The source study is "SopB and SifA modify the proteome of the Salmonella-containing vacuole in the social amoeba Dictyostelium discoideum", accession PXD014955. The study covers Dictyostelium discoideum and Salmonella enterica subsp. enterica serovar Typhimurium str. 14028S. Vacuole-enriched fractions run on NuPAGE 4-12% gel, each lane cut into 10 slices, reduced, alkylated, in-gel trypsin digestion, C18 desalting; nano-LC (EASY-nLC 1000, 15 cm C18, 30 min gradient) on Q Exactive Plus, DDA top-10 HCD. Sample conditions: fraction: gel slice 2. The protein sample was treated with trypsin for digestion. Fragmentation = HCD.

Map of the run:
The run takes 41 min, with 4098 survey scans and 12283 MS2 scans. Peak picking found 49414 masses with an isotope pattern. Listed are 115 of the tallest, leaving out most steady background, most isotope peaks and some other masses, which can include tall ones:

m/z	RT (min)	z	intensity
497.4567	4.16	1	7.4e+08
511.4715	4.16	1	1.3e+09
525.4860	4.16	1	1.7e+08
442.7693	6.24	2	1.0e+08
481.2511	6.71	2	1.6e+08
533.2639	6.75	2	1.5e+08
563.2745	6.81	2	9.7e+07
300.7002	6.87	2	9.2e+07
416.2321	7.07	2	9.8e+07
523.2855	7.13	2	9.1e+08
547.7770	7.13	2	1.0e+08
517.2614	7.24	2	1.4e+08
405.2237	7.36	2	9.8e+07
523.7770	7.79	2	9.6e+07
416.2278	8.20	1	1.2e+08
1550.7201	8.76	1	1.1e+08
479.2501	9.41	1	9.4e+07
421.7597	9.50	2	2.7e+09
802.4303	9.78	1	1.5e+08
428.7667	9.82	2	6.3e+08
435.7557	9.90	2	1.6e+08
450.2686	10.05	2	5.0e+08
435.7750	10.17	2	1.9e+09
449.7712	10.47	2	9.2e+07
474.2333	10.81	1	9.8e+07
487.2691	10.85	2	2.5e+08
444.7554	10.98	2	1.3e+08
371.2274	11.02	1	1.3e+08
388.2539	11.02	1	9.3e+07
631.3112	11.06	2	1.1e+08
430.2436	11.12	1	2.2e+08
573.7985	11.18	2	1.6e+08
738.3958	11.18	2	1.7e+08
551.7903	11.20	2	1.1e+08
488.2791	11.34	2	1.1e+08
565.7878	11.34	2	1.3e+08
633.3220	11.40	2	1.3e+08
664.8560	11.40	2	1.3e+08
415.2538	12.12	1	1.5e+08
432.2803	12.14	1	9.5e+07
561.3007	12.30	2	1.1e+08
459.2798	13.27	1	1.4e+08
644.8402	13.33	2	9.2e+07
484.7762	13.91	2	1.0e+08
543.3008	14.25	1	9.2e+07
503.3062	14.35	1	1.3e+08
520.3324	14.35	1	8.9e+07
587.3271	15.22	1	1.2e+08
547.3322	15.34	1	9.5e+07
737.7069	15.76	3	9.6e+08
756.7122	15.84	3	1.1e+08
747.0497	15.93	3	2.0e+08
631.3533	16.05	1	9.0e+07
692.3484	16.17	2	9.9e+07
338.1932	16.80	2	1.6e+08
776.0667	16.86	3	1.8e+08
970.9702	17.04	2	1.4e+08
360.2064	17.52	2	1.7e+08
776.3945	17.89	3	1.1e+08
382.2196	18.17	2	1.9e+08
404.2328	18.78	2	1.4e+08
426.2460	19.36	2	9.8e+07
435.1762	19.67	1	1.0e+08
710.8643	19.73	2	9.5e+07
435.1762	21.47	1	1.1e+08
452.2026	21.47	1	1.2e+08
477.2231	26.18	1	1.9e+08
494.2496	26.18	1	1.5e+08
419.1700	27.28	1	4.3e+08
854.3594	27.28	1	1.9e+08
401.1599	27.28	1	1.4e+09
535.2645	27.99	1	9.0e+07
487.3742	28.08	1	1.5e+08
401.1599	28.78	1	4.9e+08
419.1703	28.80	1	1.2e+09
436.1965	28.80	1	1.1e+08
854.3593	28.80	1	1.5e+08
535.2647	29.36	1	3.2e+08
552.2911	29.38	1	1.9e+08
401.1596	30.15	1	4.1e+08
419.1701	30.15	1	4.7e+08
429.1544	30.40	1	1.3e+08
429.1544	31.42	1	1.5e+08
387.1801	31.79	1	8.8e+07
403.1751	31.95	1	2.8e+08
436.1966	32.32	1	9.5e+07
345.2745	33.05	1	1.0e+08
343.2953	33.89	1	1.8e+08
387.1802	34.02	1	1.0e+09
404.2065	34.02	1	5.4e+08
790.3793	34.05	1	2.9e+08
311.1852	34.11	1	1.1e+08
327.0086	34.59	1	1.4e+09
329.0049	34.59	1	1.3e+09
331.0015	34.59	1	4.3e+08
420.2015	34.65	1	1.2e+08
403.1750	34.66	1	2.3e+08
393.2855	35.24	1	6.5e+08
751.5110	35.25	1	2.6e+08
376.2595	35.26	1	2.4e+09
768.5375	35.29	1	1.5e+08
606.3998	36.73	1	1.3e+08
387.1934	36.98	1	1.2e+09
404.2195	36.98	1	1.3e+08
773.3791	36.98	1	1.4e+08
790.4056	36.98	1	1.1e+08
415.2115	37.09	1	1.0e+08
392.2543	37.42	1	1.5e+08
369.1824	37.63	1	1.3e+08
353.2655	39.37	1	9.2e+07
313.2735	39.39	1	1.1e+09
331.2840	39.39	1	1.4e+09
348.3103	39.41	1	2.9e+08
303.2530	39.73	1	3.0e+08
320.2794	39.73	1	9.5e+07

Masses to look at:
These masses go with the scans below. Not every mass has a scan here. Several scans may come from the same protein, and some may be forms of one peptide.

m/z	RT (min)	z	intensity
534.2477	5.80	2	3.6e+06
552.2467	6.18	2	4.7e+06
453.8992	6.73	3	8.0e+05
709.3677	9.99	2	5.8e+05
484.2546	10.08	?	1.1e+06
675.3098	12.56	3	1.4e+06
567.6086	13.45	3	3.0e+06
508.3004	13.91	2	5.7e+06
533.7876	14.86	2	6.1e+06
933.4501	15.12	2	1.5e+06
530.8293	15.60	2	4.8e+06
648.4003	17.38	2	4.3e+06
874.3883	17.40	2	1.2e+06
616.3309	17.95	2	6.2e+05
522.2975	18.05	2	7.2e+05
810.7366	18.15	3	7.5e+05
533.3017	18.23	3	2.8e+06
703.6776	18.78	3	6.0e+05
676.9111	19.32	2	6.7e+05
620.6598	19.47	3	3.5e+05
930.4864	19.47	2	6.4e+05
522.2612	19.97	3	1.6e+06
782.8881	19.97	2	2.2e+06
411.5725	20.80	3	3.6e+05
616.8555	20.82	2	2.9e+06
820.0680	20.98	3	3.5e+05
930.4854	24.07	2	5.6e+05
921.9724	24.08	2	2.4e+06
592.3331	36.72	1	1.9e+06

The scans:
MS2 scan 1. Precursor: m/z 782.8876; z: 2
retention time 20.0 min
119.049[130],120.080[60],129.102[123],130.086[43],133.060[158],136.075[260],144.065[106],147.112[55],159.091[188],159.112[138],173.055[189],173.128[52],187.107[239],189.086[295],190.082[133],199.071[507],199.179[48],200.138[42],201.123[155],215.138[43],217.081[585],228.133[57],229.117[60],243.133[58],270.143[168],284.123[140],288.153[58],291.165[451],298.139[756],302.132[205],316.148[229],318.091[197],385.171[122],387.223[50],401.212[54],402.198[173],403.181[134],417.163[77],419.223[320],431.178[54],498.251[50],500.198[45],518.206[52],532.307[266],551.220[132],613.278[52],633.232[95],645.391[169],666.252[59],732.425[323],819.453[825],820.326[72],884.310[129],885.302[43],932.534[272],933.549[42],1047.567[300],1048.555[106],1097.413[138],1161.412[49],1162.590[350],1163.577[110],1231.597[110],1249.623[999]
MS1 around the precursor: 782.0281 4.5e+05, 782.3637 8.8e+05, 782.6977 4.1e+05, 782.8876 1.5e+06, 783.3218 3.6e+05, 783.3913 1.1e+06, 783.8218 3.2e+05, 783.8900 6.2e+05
Peptide candidates:
  DTVSDDLSSLLQGSK, very strong, 99%
Assignments: [(1249.623, "y12"), (819.453, "y8"), (298.139, "b3-H2O"), (217.081, "b2"), (199.071, "b2-H2O"), (291.165, "y3"), (1162.590, "y11"), (732.425, "y7"), (419.223, "y4"), (1047.567, "y10"), (189.086, "a2"), (932.534, "y9"), (532.307, "y5"), (187.107, "int. VS"), (316.148, "b3"), (302.132, "int. VSD"), (318.091, "int. SDD"), (402.198, "y4-NH3"), (645.391, "y6"), (201.123, "int. TV"), (284.123, "int. VSD-H2O"), (159.112, "int. VS-CO"), (403.181, "b4"), (129.102, "y1-H2O"), (385.171, "b4-H2O"), (633.232, "b6"), (229.117, "int. DL"), (288.153, "a3"), (147.112, "y1"), (431.178, "int. SDDL"), (401.212, "y4-H2O"), (173.128, "int. TV-CO"), (518.206, "b5"), (500.198, "b5-H2O"), (130.086, "y1-NH3")]

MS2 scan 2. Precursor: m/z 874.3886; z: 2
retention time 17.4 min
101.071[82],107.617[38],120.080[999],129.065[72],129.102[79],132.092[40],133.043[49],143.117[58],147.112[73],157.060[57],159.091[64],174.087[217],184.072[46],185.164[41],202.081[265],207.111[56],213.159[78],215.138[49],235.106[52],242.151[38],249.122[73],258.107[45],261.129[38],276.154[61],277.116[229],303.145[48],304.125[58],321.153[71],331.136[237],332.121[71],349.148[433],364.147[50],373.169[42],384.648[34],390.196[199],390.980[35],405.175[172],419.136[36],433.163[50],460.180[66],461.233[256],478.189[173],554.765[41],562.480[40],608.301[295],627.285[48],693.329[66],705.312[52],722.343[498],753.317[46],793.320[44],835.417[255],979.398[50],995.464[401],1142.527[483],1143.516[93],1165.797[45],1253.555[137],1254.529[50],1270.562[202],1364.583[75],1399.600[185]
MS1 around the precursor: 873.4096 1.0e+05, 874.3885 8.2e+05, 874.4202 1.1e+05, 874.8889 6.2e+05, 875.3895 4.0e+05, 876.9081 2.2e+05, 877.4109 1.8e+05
Peptide candidates:
  NSFEQFC(cam)INFANEK, very strong, 99%
Assignments: [(120.080, "imm(F)"), (722.343, "y6"), (1142.527, "y9"), (349.148, "b3"), (995.464, "y8"), (608.301, "y5"), (202.081, "b2"), (461.233, "y4"), (835.417, "y7"), (331.136, "b3-H2O"), (277.116, "int. FE"), (174.087, "a2"), (390.196, "y3"), (478.189, "b4"), (405.175, "int. FEQ"), (1253.555, "y10-NH3"), (101.071, "imm(Q)"), (129.102, "y1-H2O"), (147.112, "y1"), (249.122, "int. FE-CO"), (321.153, "a3"), (332.121, "b3-NH3"), (460.180, "b4-H2O"), (276.154, "y2"), (207.111, "int. SF-CO"), (705.312, "y6-NH3"), (235.106, "int. SF"), (364.147, "int. SFE"), (133.043, "imm(C(cam))"), (627.285, "y10-NH3 2+"), (184.072, "b2-H2O"), (753.317, "b6"), (258.107, "int. EQ"), (373.169, "y3-NH3")]

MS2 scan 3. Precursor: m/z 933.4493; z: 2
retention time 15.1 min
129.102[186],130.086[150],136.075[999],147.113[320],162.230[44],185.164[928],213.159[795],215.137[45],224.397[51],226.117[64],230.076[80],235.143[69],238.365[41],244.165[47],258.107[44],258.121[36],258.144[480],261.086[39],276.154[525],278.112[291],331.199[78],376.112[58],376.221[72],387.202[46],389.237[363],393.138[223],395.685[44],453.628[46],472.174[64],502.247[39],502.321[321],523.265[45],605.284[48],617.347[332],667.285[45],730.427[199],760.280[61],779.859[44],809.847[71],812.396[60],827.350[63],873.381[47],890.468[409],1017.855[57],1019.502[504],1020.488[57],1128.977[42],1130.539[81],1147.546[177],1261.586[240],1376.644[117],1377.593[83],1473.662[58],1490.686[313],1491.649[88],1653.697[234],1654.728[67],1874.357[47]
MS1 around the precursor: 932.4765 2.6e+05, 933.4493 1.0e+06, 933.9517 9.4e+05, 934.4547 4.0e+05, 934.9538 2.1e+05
Peptide candidates:
  IVYNDNQEC(cam)LDLIEK, very strong, 99%
Assignments: [(136.075, "imm(Y)"), (185.164, "a2"), (213.159, "b2"), (276.154, "y2"), (1019.502, "y8"), (258.144, "y2-H2O"), (890.468, "y7"), (389.237, "y3"), (617.347, "y5"), (502.321, "y4"), (147.113, "y1"), (1490.686, "y12"), (278.112, "int. YN"), (1261.586, "y10"), (393.138, "int. YND"), (730.427, "y6"), (129.102, "y1-H2O"), (1147.546, "y9"), (130.086, "y1-NH3"), (1376.644, "y11"), (1130.539, "y9-NH3"), (230.076, "int. ND"), (376.221, "b3"), (472.174, "int. NDNQ"), (1473.662, "y12-NH3"), (605.284, "b5"), (258.107, "int. QE")]

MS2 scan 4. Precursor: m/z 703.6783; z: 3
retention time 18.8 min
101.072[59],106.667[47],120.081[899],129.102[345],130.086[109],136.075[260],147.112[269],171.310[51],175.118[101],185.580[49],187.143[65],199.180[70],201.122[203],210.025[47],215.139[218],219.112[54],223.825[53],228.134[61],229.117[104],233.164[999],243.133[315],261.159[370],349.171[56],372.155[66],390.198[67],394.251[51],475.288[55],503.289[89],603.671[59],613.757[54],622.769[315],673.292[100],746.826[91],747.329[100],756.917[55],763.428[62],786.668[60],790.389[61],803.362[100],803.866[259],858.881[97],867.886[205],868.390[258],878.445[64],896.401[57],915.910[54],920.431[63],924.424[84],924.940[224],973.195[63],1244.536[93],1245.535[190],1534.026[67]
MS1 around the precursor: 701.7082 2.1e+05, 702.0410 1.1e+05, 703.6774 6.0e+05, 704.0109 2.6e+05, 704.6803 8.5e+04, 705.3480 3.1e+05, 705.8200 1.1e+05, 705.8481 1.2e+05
Peptide candidates:
  FIIELFTPPREEGDDSDK via the M+1 peak, strong, 90%
Assignments: [(233.164, "a2"), (120.081, "imm(F)"), (261.159, "b2"), (129.102, "y1-H2O"), (243.133, "int. IE"), (622.769, "y11 2+"), (147.112, "y1"), (803.866, "y14 2+ isotope"), (868.390, "y15 2+ isotope"), (215.139, "int. IE-CO"), (867.886, "y15 2+"), (1245.535, "y11 isotope"), (130.086, "y1-NH3"), (673.292, "y12 2+"), (803.362, "y14 2+"), (747.329, "y13 2+ isotope"), (858.881, "y15-H2O 2+"), (1244.536, "y11"), (746.826, "y13 2+"), (503.289, "b4"), (924.424, "y16 2+"), (390.198, "int. ELF"), (763.428, "b6"), (349.171, "y3"), (475.288, "a4"), (613.757, "y11-H2O 2+"), (915.910, "y16-NH3 2+")]

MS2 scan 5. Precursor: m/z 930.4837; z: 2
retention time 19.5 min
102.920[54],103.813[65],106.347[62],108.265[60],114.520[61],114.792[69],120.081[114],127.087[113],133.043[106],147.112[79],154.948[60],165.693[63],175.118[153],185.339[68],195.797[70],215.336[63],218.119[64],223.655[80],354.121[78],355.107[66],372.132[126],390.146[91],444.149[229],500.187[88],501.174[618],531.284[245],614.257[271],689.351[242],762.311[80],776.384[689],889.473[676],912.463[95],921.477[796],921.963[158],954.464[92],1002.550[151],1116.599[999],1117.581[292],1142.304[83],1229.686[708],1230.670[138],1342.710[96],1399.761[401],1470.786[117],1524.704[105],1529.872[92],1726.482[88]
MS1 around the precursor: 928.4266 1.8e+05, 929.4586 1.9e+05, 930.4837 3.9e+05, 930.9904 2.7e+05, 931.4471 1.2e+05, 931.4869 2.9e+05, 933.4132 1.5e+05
Peptide candidates:
  QTC(cam)AGLINLLSGTGGLER, very strong, 99%
Assignments: [(1116.599, "y11"), (921.477, "precursor-H2O 2+"), (1229.686, "y12"), (776.384, "y8"), (889.473, "y9"), (501.174, "b5-NH3"), (614.257, "b6-NH3"), (531.284, "y5"), (689.351, "y7"), (444.149, "b4-NH3"), (921.963, "precursor-NH3 2+"), (175.118, "y1"), (1002.550, "y10"), (372.132, "b3-H2O"), (133.043, "imm(C(cam))"), (954.464, "b9-NH3"), (390.146, "b3"), (500.187, "b5-H2O")]

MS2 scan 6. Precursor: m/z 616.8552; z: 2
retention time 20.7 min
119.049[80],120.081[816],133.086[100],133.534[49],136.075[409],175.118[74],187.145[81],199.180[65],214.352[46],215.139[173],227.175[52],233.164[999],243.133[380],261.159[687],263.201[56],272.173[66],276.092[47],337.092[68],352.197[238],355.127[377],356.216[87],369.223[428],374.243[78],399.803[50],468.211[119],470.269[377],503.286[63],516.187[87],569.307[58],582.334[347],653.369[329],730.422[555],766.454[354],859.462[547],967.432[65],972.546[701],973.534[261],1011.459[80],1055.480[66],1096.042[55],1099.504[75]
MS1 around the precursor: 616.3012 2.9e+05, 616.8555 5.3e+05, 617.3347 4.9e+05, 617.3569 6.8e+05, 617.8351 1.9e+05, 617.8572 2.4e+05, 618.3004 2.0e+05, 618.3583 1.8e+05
Peptide candidates:
  FIIELFTPPR, very strong, 99%
Assignments: [(233.164, "a2"), (120.081, "imm(F)"), (972.546, "y8"), (261.159, "b2"), (730.422, "y6"), (859.462, "y7"), (369.223, "y3"), (243.133, "int. IE"), (470.269, "y4"), (352.197, "y3-NH3"), (215.139, "int. IE-CO"), (356.216, "int. IIE"), (374.243, "b3"), (175.118, "y1"), (272.173, "y2"), (199.180, "int. II-CO"), (503.286, "b4"), (227.175, "int. II")]

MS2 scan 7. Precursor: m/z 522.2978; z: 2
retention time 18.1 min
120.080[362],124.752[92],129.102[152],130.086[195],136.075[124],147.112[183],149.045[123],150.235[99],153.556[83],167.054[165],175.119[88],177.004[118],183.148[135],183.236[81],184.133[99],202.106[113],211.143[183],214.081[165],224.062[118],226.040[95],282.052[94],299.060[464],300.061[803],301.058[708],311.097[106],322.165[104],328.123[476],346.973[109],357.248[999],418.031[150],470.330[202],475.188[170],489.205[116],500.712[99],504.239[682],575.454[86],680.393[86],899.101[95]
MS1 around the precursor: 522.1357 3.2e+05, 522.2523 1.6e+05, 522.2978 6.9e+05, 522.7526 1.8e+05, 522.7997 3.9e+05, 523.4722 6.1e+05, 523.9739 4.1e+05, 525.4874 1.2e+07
Peptide candidates:
  (fo)-GQNFVIPLK, strong, 90%
Assignments: [(357.248, "y3"), (328.123, "b3"), (120.080, "imm(F)"), (470.330, "y4"), (130.086, "y1-NH3"), (147.112, "y1"), (475.188, "b4"), (214.081, "b2"), (129.102, "y1-H2O"), (311.097, "b3-NH3")]

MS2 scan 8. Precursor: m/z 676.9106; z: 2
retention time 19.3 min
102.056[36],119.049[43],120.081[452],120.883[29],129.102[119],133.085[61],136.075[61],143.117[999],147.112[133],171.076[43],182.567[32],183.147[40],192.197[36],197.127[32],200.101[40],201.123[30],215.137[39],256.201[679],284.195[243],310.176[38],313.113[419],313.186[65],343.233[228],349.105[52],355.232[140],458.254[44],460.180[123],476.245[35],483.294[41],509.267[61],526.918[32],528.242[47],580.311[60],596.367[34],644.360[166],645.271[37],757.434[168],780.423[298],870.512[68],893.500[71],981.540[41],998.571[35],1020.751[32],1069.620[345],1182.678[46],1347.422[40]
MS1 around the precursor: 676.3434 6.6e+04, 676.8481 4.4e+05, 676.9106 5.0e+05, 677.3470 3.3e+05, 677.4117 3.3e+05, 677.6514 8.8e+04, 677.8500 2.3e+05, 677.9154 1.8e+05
Peptide candidates:
  (cam)-IIAQLLSVDPVK, moderate, 75%
  other, very weak, 25%
Assignments: [(143.117, "a1"), (256.201, "a2"), (1069.620, "y10"), (284.195, "b2"), (343.233, "y3"), (757.434, "y7"), (644.360, "y6"), (355.232, "b3"), (147.112, "y1"), (129.102, "y1-H2O"), (870.512, "y8"), (313.186, "int. IAQ"), (458.254, "y4"), (483.294, "b4"), (981.540, "y9-NH3"), (200.101, "int. AQ"), (998.571, "y9"), (596.367, "b5"), (197.127, "int. PV"), (201.123, "int. LS")]

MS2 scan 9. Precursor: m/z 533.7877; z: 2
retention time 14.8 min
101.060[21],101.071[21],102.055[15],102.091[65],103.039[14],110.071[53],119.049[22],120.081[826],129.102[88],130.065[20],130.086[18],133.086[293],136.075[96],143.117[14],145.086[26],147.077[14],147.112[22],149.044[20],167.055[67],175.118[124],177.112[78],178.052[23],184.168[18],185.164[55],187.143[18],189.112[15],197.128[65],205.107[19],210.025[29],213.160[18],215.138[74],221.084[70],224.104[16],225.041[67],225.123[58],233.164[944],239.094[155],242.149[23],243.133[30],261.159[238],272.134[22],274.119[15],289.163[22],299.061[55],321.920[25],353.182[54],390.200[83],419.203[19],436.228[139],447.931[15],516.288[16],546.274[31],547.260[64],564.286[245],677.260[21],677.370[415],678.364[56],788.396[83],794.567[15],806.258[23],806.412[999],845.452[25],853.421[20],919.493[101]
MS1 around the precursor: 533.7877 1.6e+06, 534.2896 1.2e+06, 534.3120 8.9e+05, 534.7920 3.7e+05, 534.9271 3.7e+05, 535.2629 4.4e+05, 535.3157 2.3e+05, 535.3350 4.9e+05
Peptide candidates:
  FIEIQFNR, very strong, 99%
Assignments: [(806.412, "y6"), (233.164, "a2"), (120.081, "imm(F)"), (677.370, "y5"), (564.286, "y4"), (261.159, "b2"), (436.228, "y3"), (175.118, "y1"), (919.493, "y7"), (788.396, "y6-H2O"), (390.200, "b3"), (215.138, "int. IE-CO"), (547.260, "y4-NH3"), (225.123, "int. IE-H2O"), (546.274, "y4-H2O"), (243.133, "int. IE"), (242.149, "int. IQ"), (272.134, "y2-NH3"), (289.163, "y2"), (101.071, "imm(Q)"), (419.203, "y3-NH3"), (102.055, "imm(E)")]

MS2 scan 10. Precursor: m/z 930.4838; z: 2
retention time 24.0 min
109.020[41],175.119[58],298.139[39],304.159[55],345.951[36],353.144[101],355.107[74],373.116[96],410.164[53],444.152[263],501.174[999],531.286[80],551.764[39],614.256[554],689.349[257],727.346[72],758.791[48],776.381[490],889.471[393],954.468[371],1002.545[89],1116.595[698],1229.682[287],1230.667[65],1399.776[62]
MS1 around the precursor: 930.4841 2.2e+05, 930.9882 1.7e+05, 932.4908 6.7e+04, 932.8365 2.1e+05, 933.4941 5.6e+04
Same precursor as scan 5, but 5 min later. Recurring here: scan 5's y1, y5, y7, y8, y9, y10, y11 and y12.
Peptide candidates:
  QTC(cam)AGLINLLSGTGGLER, very strong, 99%
Assignments: [(501.174, "b5-NH3"), (1116.595, "y11"), (614.256, "b6-NH3"), (776.381, "y8"), (889.471, "y9"), (954.468, "b9-NH3"), (1229.682, "y12"), (444.152, "b4-NH3"), (689.349, "y7"), (373.116, "b3-NH3"), (1002.545, "y10"), (531.286, "y5"), (727.346, "b7-NH3"), (1399.776, "y14"), (175.119, "y1"), (304.159, "y2")]

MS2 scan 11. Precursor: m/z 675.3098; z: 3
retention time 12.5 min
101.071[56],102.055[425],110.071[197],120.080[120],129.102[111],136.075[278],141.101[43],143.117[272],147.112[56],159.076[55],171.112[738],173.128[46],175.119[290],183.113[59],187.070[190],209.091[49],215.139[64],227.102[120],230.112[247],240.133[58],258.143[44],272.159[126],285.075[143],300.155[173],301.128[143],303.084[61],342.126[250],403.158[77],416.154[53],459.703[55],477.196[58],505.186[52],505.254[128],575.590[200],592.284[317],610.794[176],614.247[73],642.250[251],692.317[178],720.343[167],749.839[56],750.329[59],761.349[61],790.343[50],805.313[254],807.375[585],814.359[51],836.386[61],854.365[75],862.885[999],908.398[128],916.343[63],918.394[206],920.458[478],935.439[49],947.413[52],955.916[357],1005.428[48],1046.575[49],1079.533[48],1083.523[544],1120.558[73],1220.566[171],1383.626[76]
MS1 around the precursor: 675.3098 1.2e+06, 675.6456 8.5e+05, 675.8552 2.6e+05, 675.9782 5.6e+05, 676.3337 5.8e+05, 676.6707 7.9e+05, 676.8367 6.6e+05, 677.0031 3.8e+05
Peptide candidates:
  LGEPEDYHYLSQSGC(cam)IR, very strong, 99%
Assignments: [(862.885, "y14 2+"), (171.112, "b2"), (807.375, "y7"), (1083.523, "y9"), (920.458, "y8"), (102.055, "imm(E)"), (955.916, "y16 2+"), (592.284, "y5"), (175.119, "y1"), (136.075, "imm(Y)"), (143.117, "a2"), (805.313, "int. PEDYHY"), (642.250, "int. PEDYH"), (342.126, "int. PED"), (918.394, "y15-H2O 2+"), (575.590, "y14 3+"), (110.071, "imm(H)"), (187.070, "int. GE"), (610.794, "y10 2+"), (300.155, "b3"), (720.343, "y6"), (301.128, "int. YH"), (505.254, "y4"), (272.159, "a3"), (227.102, "int. EP"), (854.365, "y14-NH3 2+"), (749.839, "y12 2+"), (101.071, "imm(Q)"), (159.076, "int. GE-CO"), (416.154, "int. DYH"), (814.359, "y13 2+"), (790.343, "y7-NH3"), (209.091, "int. EP-H2O")]

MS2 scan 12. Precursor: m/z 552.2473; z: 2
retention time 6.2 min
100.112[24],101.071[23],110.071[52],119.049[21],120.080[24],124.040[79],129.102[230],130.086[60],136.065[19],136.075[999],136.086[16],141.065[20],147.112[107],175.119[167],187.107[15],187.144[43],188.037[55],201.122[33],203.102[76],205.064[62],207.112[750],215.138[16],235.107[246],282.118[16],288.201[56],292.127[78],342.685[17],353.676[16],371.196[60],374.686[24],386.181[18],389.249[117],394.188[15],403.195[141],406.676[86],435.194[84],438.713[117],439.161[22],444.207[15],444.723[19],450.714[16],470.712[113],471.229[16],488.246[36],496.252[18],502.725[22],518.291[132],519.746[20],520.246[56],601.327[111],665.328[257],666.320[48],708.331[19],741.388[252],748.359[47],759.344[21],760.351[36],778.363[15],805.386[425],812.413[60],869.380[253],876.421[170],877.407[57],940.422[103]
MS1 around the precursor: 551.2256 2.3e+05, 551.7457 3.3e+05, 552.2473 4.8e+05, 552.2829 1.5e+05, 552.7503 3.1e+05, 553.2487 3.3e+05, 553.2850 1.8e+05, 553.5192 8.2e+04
Peptide candidates:
  YAGM(ox)M(ox)ETIR, very strong, 99%
Assignments: [(136.075, "imm(Y)"), (207.112, "a2"), (805.386, "y7-CH4SO"), (665.328, "y5"), (869.380, "y7"), (235.107, "b2"), (876.421, "y8-CH4SO"), (175.119, "y1"), (403.195, "y7-CH4SO 2+"), (518.291, "y4"), (389.249, "y3"), (438.713, "y8-CH4SO 2+"), (470.712, "y8 2+"), (601.327, "y5-CH4SO"), (940.422, "y8"), (435.194, "y7 2+"), (292.127, "b3"), (205.064, "int. GM(ox)"), (288.201, "y2"), (520.246, "precursor-CH4SO 2+"), (748.359, "y6-CH4SO"), (187.144, "int. TI-CO"), (439.161, "b4"), (215.138, "int. TI")]

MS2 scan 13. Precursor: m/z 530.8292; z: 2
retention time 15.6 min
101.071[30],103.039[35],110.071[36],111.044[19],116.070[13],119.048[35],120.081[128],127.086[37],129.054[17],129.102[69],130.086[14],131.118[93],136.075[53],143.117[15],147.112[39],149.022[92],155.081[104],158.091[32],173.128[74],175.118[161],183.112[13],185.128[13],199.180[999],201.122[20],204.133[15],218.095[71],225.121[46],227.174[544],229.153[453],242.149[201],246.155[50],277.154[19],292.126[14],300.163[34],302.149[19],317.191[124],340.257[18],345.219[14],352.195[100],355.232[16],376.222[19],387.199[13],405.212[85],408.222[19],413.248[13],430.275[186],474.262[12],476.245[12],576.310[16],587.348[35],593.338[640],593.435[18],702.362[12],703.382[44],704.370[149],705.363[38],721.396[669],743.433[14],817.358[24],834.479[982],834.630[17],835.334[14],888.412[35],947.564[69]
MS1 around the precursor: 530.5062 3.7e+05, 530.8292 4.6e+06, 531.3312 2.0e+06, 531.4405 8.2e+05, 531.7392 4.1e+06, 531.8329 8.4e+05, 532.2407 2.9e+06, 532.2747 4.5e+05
Peptide candidates:
  LIIQYLAAR, very strong, 99%
Assignments: [(199.180, "a2"), (834.479, "y7"), (721.396, "y6"), (593.338, "y5"), (227.174, "b2"), (242.149, "int. IQ"), (430.275, "y4"), (175.118, "y1"), (704.370, "y6-NH3"), (317.191, "y3"), (405.212, "int. IQY"), (947.564, "y8"), (136.075, "imm(Y)"), (246.155, "y2"), (300.163, "y3-NH3"), (158.091, "y1-NH3"), (101.071, "imm(Q)"), (277.154, "int. YL"), (340.257, "b3"), (355.232, "int. IIQ"), (576.310, "y5-NH3"), (292.126, "int. QY"), (413.248, "y4-NH3"), (185.128, "int. LA"), (476.245, "int. QYLA")]

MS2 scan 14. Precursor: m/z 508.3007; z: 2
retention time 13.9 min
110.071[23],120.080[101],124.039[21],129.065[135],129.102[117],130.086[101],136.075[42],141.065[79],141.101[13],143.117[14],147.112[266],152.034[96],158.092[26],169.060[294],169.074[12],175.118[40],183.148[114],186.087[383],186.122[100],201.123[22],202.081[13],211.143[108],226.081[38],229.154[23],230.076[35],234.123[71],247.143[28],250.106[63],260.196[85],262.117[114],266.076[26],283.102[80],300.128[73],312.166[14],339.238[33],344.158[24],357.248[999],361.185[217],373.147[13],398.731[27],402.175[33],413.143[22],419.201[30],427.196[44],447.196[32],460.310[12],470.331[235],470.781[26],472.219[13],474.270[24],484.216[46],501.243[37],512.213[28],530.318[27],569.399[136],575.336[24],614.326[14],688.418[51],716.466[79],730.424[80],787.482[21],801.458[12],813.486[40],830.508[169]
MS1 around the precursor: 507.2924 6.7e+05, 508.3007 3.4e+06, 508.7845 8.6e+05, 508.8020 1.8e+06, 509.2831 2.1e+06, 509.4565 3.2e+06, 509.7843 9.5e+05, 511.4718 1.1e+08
Against scan 7, this peptide measures about 27.99 Da lighter. The peaks in common include that scan's y1, y3 and y4. Moved by the same mass: scan 7's b2 to 186.087, b3 to 300.128, b4 to 447.196.
Peptide candidates:
  GQNFVIPLK, very strong, 99%
Assignments: [(357.248, "y3"), (186.087, "b2"), (169.060, "b2-NH3"), (147.112, "y1"), (470.331, "y4"), (361.185, "int. NFV"), (830.508, "y7"), (569.399, "y5"), (129.102, "y1-H2O"), (183.148, "int. IP-CO"), (262.117, "int. NF"), (211.143, "int. IP"), (120.080, "imm(F)"), (130.086, "y1-NH3"), (260.196, "y2"), (283.102, "b3-NH3"), (716.466, "y6"), (300.128, "b3"), (234.123, "int. NF-CO"), (813.486, "y7-NH3"), (339.238, "y3-H2O"), (447.196, "b4"), (419.201, "a4"), (247.143, "int. FV"), (158.092, "a2"), (474.270, "int. NFVI")]

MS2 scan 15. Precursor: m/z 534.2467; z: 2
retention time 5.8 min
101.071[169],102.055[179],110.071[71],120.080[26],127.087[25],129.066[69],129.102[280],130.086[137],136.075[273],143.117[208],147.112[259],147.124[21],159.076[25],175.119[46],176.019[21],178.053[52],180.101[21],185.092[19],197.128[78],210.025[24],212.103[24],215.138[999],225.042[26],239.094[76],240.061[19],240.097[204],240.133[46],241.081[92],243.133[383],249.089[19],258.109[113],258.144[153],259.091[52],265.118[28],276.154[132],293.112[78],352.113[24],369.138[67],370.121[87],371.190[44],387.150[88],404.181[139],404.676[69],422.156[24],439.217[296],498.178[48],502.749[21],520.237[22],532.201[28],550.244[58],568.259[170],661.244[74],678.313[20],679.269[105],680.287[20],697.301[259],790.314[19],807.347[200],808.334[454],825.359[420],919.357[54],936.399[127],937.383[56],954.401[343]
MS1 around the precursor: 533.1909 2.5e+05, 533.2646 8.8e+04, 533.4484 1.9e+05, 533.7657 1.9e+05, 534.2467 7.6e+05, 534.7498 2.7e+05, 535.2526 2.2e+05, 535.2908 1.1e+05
Peptide candidates:
  LEQEEYEK, very strong, 99%
Assignments: [(215.138, "a2"), (808.334, "y6-NH3"), (825.359, "y6"), (243.133, "b2"), (954.401, "y7"), (439.217, "y3"), (129.102, "y1-H2O"), (136.075, "imm(Y)"), (697.301, "y5"), (147.112, "y1"), (240.097, "int. EQ-H2O"), (807.347, "y6-H2O"), (102.055, "imm(E)"), (568.259, "y4"), (101.071, "imm(Q)"), (258.144, "y2-H2O"), (404.181, "y6-H2O 2+"), (130.086, "y1-NH3"), (276.154, "y2"), (936.399, "y7-H2O"), (258.109, "int. EQ"), (241.081, "int. EE-H2O"), (387.150, "int. EQE"), (293.112, "int. EY"), (369.138, "int. EQE-H2O"), (550.244, "y4-H2O"), (937.383, "y7-NH3"), (259.091, "int. EE"), (371.190, "b3"), (265.118, "int. EY-CO"), (422.156, "int. EEY")]

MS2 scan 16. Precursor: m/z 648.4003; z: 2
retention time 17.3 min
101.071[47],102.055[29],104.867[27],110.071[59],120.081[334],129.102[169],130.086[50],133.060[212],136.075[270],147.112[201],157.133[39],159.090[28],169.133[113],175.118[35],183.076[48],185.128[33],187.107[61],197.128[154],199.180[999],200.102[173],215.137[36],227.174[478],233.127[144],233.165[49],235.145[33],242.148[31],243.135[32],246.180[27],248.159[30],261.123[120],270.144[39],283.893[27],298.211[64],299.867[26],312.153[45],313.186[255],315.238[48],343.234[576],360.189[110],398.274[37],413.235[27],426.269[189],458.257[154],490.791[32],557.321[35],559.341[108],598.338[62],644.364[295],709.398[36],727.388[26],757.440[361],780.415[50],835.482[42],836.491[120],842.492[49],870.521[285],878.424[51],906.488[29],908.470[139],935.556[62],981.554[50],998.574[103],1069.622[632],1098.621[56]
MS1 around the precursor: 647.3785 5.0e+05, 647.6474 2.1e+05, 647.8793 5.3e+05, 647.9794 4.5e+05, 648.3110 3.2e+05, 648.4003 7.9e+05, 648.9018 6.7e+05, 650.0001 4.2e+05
Peptide candidates:
  IIAQLLSVDPVK, very strong, 99%
Assignments: [(199.180, "a2"), (1069.622, "y10"), (343.234, "y3"), (227.174, "b2"), (757.440, "y7"), (644.364, "y6"), (870.521, "y8"), (313.186, "int. IAQ"), (147.112, "y1"), (426.269, "b4"), (200.102, "int. AQ"), (129.102, "y1-H2O"), (458.257, "y4"), (197.128, "int. PV"), (169.133, "int. PV-CO"), (998.574, "y9"), (298.211, "b3"), (935.556, "b9-H2O"), (187.107, "int. SV"), (130.086, "y1-NH3"), (981.554, "y9-NH3"), (101.071, "imm(Q)"), (312.153, "int. VDP"), (157.133, "int. IA-CO"), (398.274, "a4"), (557.321, "y5"), (185.128, "int. IA"), (490.791, "y9-H2O 2+"), (242.148, "int. QL"), (246.180, "y2")]

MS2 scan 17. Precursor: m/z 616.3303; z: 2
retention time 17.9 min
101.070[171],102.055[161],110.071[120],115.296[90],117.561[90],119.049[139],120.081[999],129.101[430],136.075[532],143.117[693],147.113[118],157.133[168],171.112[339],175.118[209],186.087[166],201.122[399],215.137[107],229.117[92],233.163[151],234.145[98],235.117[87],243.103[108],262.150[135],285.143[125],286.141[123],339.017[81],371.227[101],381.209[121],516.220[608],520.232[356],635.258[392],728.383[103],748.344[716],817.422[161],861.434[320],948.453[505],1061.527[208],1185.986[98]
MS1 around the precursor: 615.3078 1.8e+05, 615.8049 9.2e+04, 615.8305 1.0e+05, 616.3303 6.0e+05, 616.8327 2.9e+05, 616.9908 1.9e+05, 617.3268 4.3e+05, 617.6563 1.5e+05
Peptide candidates:
  GILSLLDEESR, very strong, 99%
Assignments: [(748.344, "y6"), (143.117, "a2"), (948.453, "y8"), (201.122, "int. LS"), (635.258, "y5"), (520.232, "y4"), (171.112, "b2"), (861.434, "y7"), (175.118, "y1"), (102.055, "imm(E)"), (262.150, "y2"), (371.227, "b4"), (229.117, "int. LD")]

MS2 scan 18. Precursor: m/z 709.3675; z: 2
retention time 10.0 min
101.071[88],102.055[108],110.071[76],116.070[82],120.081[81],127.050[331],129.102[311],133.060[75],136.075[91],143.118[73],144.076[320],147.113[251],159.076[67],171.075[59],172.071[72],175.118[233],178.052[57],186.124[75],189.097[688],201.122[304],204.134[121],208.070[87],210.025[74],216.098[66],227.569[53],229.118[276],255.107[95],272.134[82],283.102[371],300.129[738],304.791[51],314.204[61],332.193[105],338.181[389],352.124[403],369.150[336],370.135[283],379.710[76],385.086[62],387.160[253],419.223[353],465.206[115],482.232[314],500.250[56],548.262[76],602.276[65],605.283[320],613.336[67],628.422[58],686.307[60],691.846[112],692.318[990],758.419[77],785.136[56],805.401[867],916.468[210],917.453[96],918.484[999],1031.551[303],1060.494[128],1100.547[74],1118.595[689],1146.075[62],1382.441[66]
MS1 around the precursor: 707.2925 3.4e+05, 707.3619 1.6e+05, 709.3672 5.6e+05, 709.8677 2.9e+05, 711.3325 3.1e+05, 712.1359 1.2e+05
Peptide candidates:
  (cam)-NQSIIISGESGAGK, moderate, 80%
  other, very weak, 20%
Assignments: [(918.484, "y10"), (692.318, "y8"), (805.401, "y9"), (300.129, "b2"), (1118.595, "y12"), (283.102, "b2-NH3"), (419.223, "y5"), (369.150, "b3-H2O"), (605.283, "y7"), (144.076, "a1"), (482.232, "b4-H2O"), (129.102, "y1-H2O"), (201.122, "int. SI"), (370.135, "b3-NH3"), (387.160, "b3"), (147.113, "y1"), (204.134, "y2"), (102.055, "imm(E)"), (332.193, "y4"), (101.071, "imm(Q)"), (272.134, "a2"), (548.262, "y6"), (186.124, "y2-H2O"), (172.071, "b1"), (613.336, "b5"), (216.098, "int. QS"), (314.204, "int. SII"), (500.250, "b4")]

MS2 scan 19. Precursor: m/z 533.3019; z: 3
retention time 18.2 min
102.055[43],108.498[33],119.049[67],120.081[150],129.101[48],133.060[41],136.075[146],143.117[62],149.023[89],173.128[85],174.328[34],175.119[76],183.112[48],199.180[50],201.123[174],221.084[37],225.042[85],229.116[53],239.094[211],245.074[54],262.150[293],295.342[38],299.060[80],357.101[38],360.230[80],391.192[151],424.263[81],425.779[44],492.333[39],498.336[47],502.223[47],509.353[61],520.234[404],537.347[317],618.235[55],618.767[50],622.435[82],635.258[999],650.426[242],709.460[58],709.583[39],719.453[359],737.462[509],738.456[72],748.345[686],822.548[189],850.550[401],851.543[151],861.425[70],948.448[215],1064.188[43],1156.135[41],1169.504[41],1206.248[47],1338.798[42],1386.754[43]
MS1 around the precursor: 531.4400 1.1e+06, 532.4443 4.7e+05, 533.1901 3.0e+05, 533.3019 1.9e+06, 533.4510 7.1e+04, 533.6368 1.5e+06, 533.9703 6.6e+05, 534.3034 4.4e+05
Against scan 17, the neutral mass is about 366.24 Da heavier. Shared peaks include scan 17's y1, y2, y4, y5, y6, y7 and y8. Moved by the same mass: that scan's b2 to 537.347 (b5 here), b4 to 737.462 (b7 here).
Peptide candidates:
  RPLGILSLLDEESR, very strong, 99%
Assignments: [(635.258, "y5"), (748.345, "y6"), (737.462, "b7"), (520.234, "y4"), (850.550, "b8"), (719.453, "b7-H2O"), (537.347, "b5"), (262.150, "y2"), (650.426, "b6"), (948.448, "y8"), (822.548, "a8"), (201.123, "int. LS"), (391.192, "y3"), (173.128, "int. LS-CO"), (622.435, "a6"), (424.263, "b4"), (360.230, "b7-H2O 2+"), (175.119, "y1"), (861.425, "y7"), (509.353, "a5"), (618.235, "y5-NH3"), (245.074, "int. DE"), (229.116, "int. LD"), (183.112, "int. LS-H2O"), (502.223, "y4-H2O"), (425.779, "b8 2+"), (102.055, "imm(E)")]

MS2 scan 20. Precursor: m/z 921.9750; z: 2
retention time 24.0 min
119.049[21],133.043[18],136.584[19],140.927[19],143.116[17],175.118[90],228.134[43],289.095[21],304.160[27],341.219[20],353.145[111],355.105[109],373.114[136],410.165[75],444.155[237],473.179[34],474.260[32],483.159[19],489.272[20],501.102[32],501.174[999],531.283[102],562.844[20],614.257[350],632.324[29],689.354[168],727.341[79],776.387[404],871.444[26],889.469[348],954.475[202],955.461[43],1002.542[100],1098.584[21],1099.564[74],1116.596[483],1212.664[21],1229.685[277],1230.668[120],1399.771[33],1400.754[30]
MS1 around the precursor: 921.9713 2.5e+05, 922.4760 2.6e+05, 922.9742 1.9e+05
Relative to scan 5, the neutral mass is about 17.02 Da lighter. Shared peaks include scan 5's y1, y5, y7, y8, y9, y10, y11 and y12.
Peptide candidates:
  (pyro)-QTC(cam)AGLINLLSGTGGLER, very strong, 99%
Assignments: [(501.174, "b5"), (1116.596, "y11"), (776.387, "y8"), (614.257, "b6"), (889.469, "y9"), (1229.685, "y12"), (444.155, "b4"), (954.475, "b9"), (689.354, "y7"), (373.114, "b3"), (355.105, "b3-H2O"), (531.283, "y5"), (1002.542, "y10"), (175.118, "y1"), (727.341, "b7"), (1099.564, "y11-NH3"), (228.134, "int. IN"), (473.179, "a5"), (1399.771, "y14"), (474.260, "y4"), (632.324, "y6"), (304.160, "y2"), (871.444, "y9-H2O"), (289.095, "int. C(cam)AG"), (1212.664, "y12-NH3"), (1098.584, "y11-H2O"), (341.219, "int. LIN"), (483.159, "b5-H2O"), (133.043, "imm(C(cam))")]

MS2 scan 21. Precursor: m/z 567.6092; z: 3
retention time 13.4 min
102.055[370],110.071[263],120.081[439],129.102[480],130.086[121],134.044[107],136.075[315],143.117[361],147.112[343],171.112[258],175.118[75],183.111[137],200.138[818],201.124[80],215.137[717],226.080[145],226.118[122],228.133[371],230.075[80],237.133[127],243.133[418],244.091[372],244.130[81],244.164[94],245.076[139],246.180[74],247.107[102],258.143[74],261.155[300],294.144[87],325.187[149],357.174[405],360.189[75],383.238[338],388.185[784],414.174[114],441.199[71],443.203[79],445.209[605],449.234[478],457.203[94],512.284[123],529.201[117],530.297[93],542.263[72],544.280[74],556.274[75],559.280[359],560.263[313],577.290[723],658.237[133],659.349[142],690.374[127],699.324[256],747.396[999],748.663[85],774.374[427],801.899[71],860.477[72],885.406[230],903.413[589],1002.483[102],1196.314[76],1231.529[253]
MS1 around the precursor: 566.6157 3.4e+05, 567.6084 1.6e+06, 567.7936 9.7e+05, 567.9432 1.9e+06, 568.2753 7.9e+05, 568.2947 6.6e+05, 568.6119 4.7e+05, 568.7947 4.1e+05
Peptide candidates:
  IENINDVEDFEHVK, very strong, 99%
Assignments: [(215.137, "a2"), (903.413, "y7"), (129.102, "y1-H2O"), (120.081, "imm(F)"), (774.374, "y6"), (243.133, "b2"), (357.174, "b3"), (102.055, "imm(E)"), (147.112, "y1"), (383.238, "y3"), (110.071, "imm(H)"), (699.324, "b6"), (885.406, "y7-H2O"), (659.349, "y5"), (512.284, "y4"), (130.086, "y1-NH3"), (529.201, "int. DFEH"), (414.174, "int. FEH"), (1002.483, "y8"), (457.203, "int. NIND"), (443.203, "y7-H2O 2+"), (246.180, "y2")]

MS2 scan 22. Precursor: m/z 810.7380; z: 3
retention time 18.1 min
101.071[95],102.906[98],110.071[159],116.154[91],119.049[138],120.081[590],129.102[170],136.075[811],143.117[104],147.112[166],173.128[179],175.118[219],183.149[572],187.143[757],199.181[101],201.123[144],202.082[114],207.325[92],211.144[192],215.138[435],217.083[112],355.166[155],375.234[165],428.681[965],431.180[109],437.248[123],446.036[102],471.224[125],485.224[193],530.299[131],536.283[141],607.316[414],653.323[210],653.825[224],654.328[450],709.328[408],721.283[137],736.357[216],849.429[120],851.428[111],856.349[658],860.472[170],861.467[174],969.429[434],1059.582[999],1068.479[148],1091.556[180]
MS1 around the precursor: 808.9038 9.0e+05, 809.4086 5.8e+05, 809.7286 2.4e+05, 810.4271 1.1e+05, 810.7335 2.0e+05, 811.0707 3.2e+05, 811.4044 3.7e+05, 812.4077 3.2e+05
Peptide candidates:
  HSQVEQM(ox)IVESSPILEAFGNAK, strong, 90%
Assignments: [(1059.582, "y10"), (428.681, "b7 2+"), (856.349, "b7"), (120.081, "imm(F)"), (183.149, "int. PI-CO"), (969.429, "b8"), (607.316, "y6"), (709.328, "b6"), (736.357, "y7"), (485.224, "b8 2+"), (211.144, "int. PI"), (129.102, "y1-H2O"), (147.112, "y1"), (110.071, "imm(H)"), (355.166, "b6 2+"), (201.123, "y2-NH3"), (536.283, "y5"), (530.299, "y10 2+"), (217.083, "int. ES"), (101.071, "imm(Q)")]

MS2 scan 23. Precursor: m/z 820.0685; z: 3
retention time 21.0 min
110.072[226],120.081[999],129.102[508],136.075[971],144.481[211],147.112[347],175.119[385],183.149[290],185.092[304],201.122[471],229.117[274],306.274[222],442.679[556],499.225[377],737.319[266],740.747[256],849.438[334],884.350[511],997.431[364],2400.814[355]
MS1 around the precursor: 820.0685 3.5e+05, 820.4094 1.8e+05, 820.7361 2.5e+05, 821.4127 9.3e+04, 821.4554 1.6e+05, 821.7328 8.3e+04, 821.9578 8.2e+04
Peptide candidates:
  (fo)-HSQVEQM(ox)IVESSPILEAFGNAK, very weak, 25%
  HS(fo)QVEQM(ox)IVESSPILEAFGNAK, very weak, 10%
  other, moderate, 65%
The doubt is over which residue is modified.
Assignments for the first candidate: [(120.081, "imm(F)"), (442.679, "b7 2+"), (884.350, "b7"), (129.102, "y1-H2O"), (201.122, "y2-NH3"), (499.225, "b8 2+"), (997.431, "b8"), (147.112, "y1"), (849.438, "y8"), (185.092, "int. SP"), (229.117, "int. VE"), (737.319, "b6"), (110.072, "imm(H)")]

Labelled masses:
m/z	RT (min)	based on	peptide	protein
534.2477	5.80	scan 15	LEQEEYEK	myoI
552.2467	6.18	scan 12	YAGM(ox)M(ox)ETIR	myoI
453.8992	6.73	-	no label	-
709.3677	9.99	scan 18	(cam)-NQSIIISGESGAGK (uncertain)	myoI, if the peptide is right
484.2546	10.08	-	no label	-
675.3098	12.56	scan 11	LGEPEDYHYLSQSGC(cam)IR	myoI
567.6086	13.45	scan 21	IENINDVEDFEHVK	myoI
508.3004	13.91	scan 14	GQNFVIPLK	myoI
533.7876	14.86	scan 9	FIEIQFNR	myoI
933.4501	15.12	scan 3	IVYNDNQEC(cam)LDLIEK	myoI
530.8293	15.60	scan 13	LIIQYLAAR	myoI
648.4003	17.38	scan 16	IIAQLLSVDPVK	myoI
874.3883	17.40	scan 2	NSFEQFC(cam)INFANEK	myoI
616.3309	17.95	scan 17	GILSLLDEESR	myoI
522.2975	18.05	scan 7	(fo)-GQNFVIPLK	myoI
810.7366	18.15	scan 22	HSQVEQM(ox)IVESSPILEAFGNAK	myoI
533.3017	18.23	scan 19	RPLGILSLLDEESR	myoI
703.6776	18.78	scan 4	FIIELFTPPREEGDDSDK via the M+1 peak	myoI
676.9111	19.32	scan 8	(cam)-IIAQLLSVDPVK (uncertain)	myoI, if the peptide is right
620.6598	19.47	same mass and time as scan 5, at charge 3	QTC(cam)AGLINLLSGTGGLER	myoI
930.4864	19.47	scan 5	QTC(cam)AGLINLLSGTGGLER	myoI
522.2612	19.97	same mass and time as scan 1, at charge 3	DTVSDDLSSLLQGSK	myoI
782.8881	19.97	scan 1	DTVSDDLSSLLQGSK	myoI
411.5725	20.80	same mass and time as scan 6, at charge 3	FIIELFTPPR	myoI
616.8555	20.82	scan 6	FIIELFTPPR	myoI
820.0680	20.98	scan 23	(fo)-HSQVEQM(ox)IVESSPILEAFGNAK (only a guess)	myoI, if the peptide is right
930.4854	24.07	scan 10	QTC(cam)AGLINLLSGTGGLER	myoI
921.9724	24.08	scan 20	(pyro)-QTC(cam)AGLINLLSGTGGLER	myoI
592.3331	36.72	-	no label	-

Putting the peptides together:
- Scans 1, 2, 3, 4, 5, 6, 7, 9, 10, 11, 12, 13, 14, 15, 16, 17, 19, 20, 21 and 22: 17 peptides of Myosin-I heavy chain (myoI, Q9U1M8). These scans cover residues 118-126, 130-151, 164-171, 220-250, 303-314, 328-336, 391-404, 416-423, 431-459, 514-528, 531-548, 605-613 and 646-663 of its 2357 residues. Scans 8, 18 and 23 may belong here too.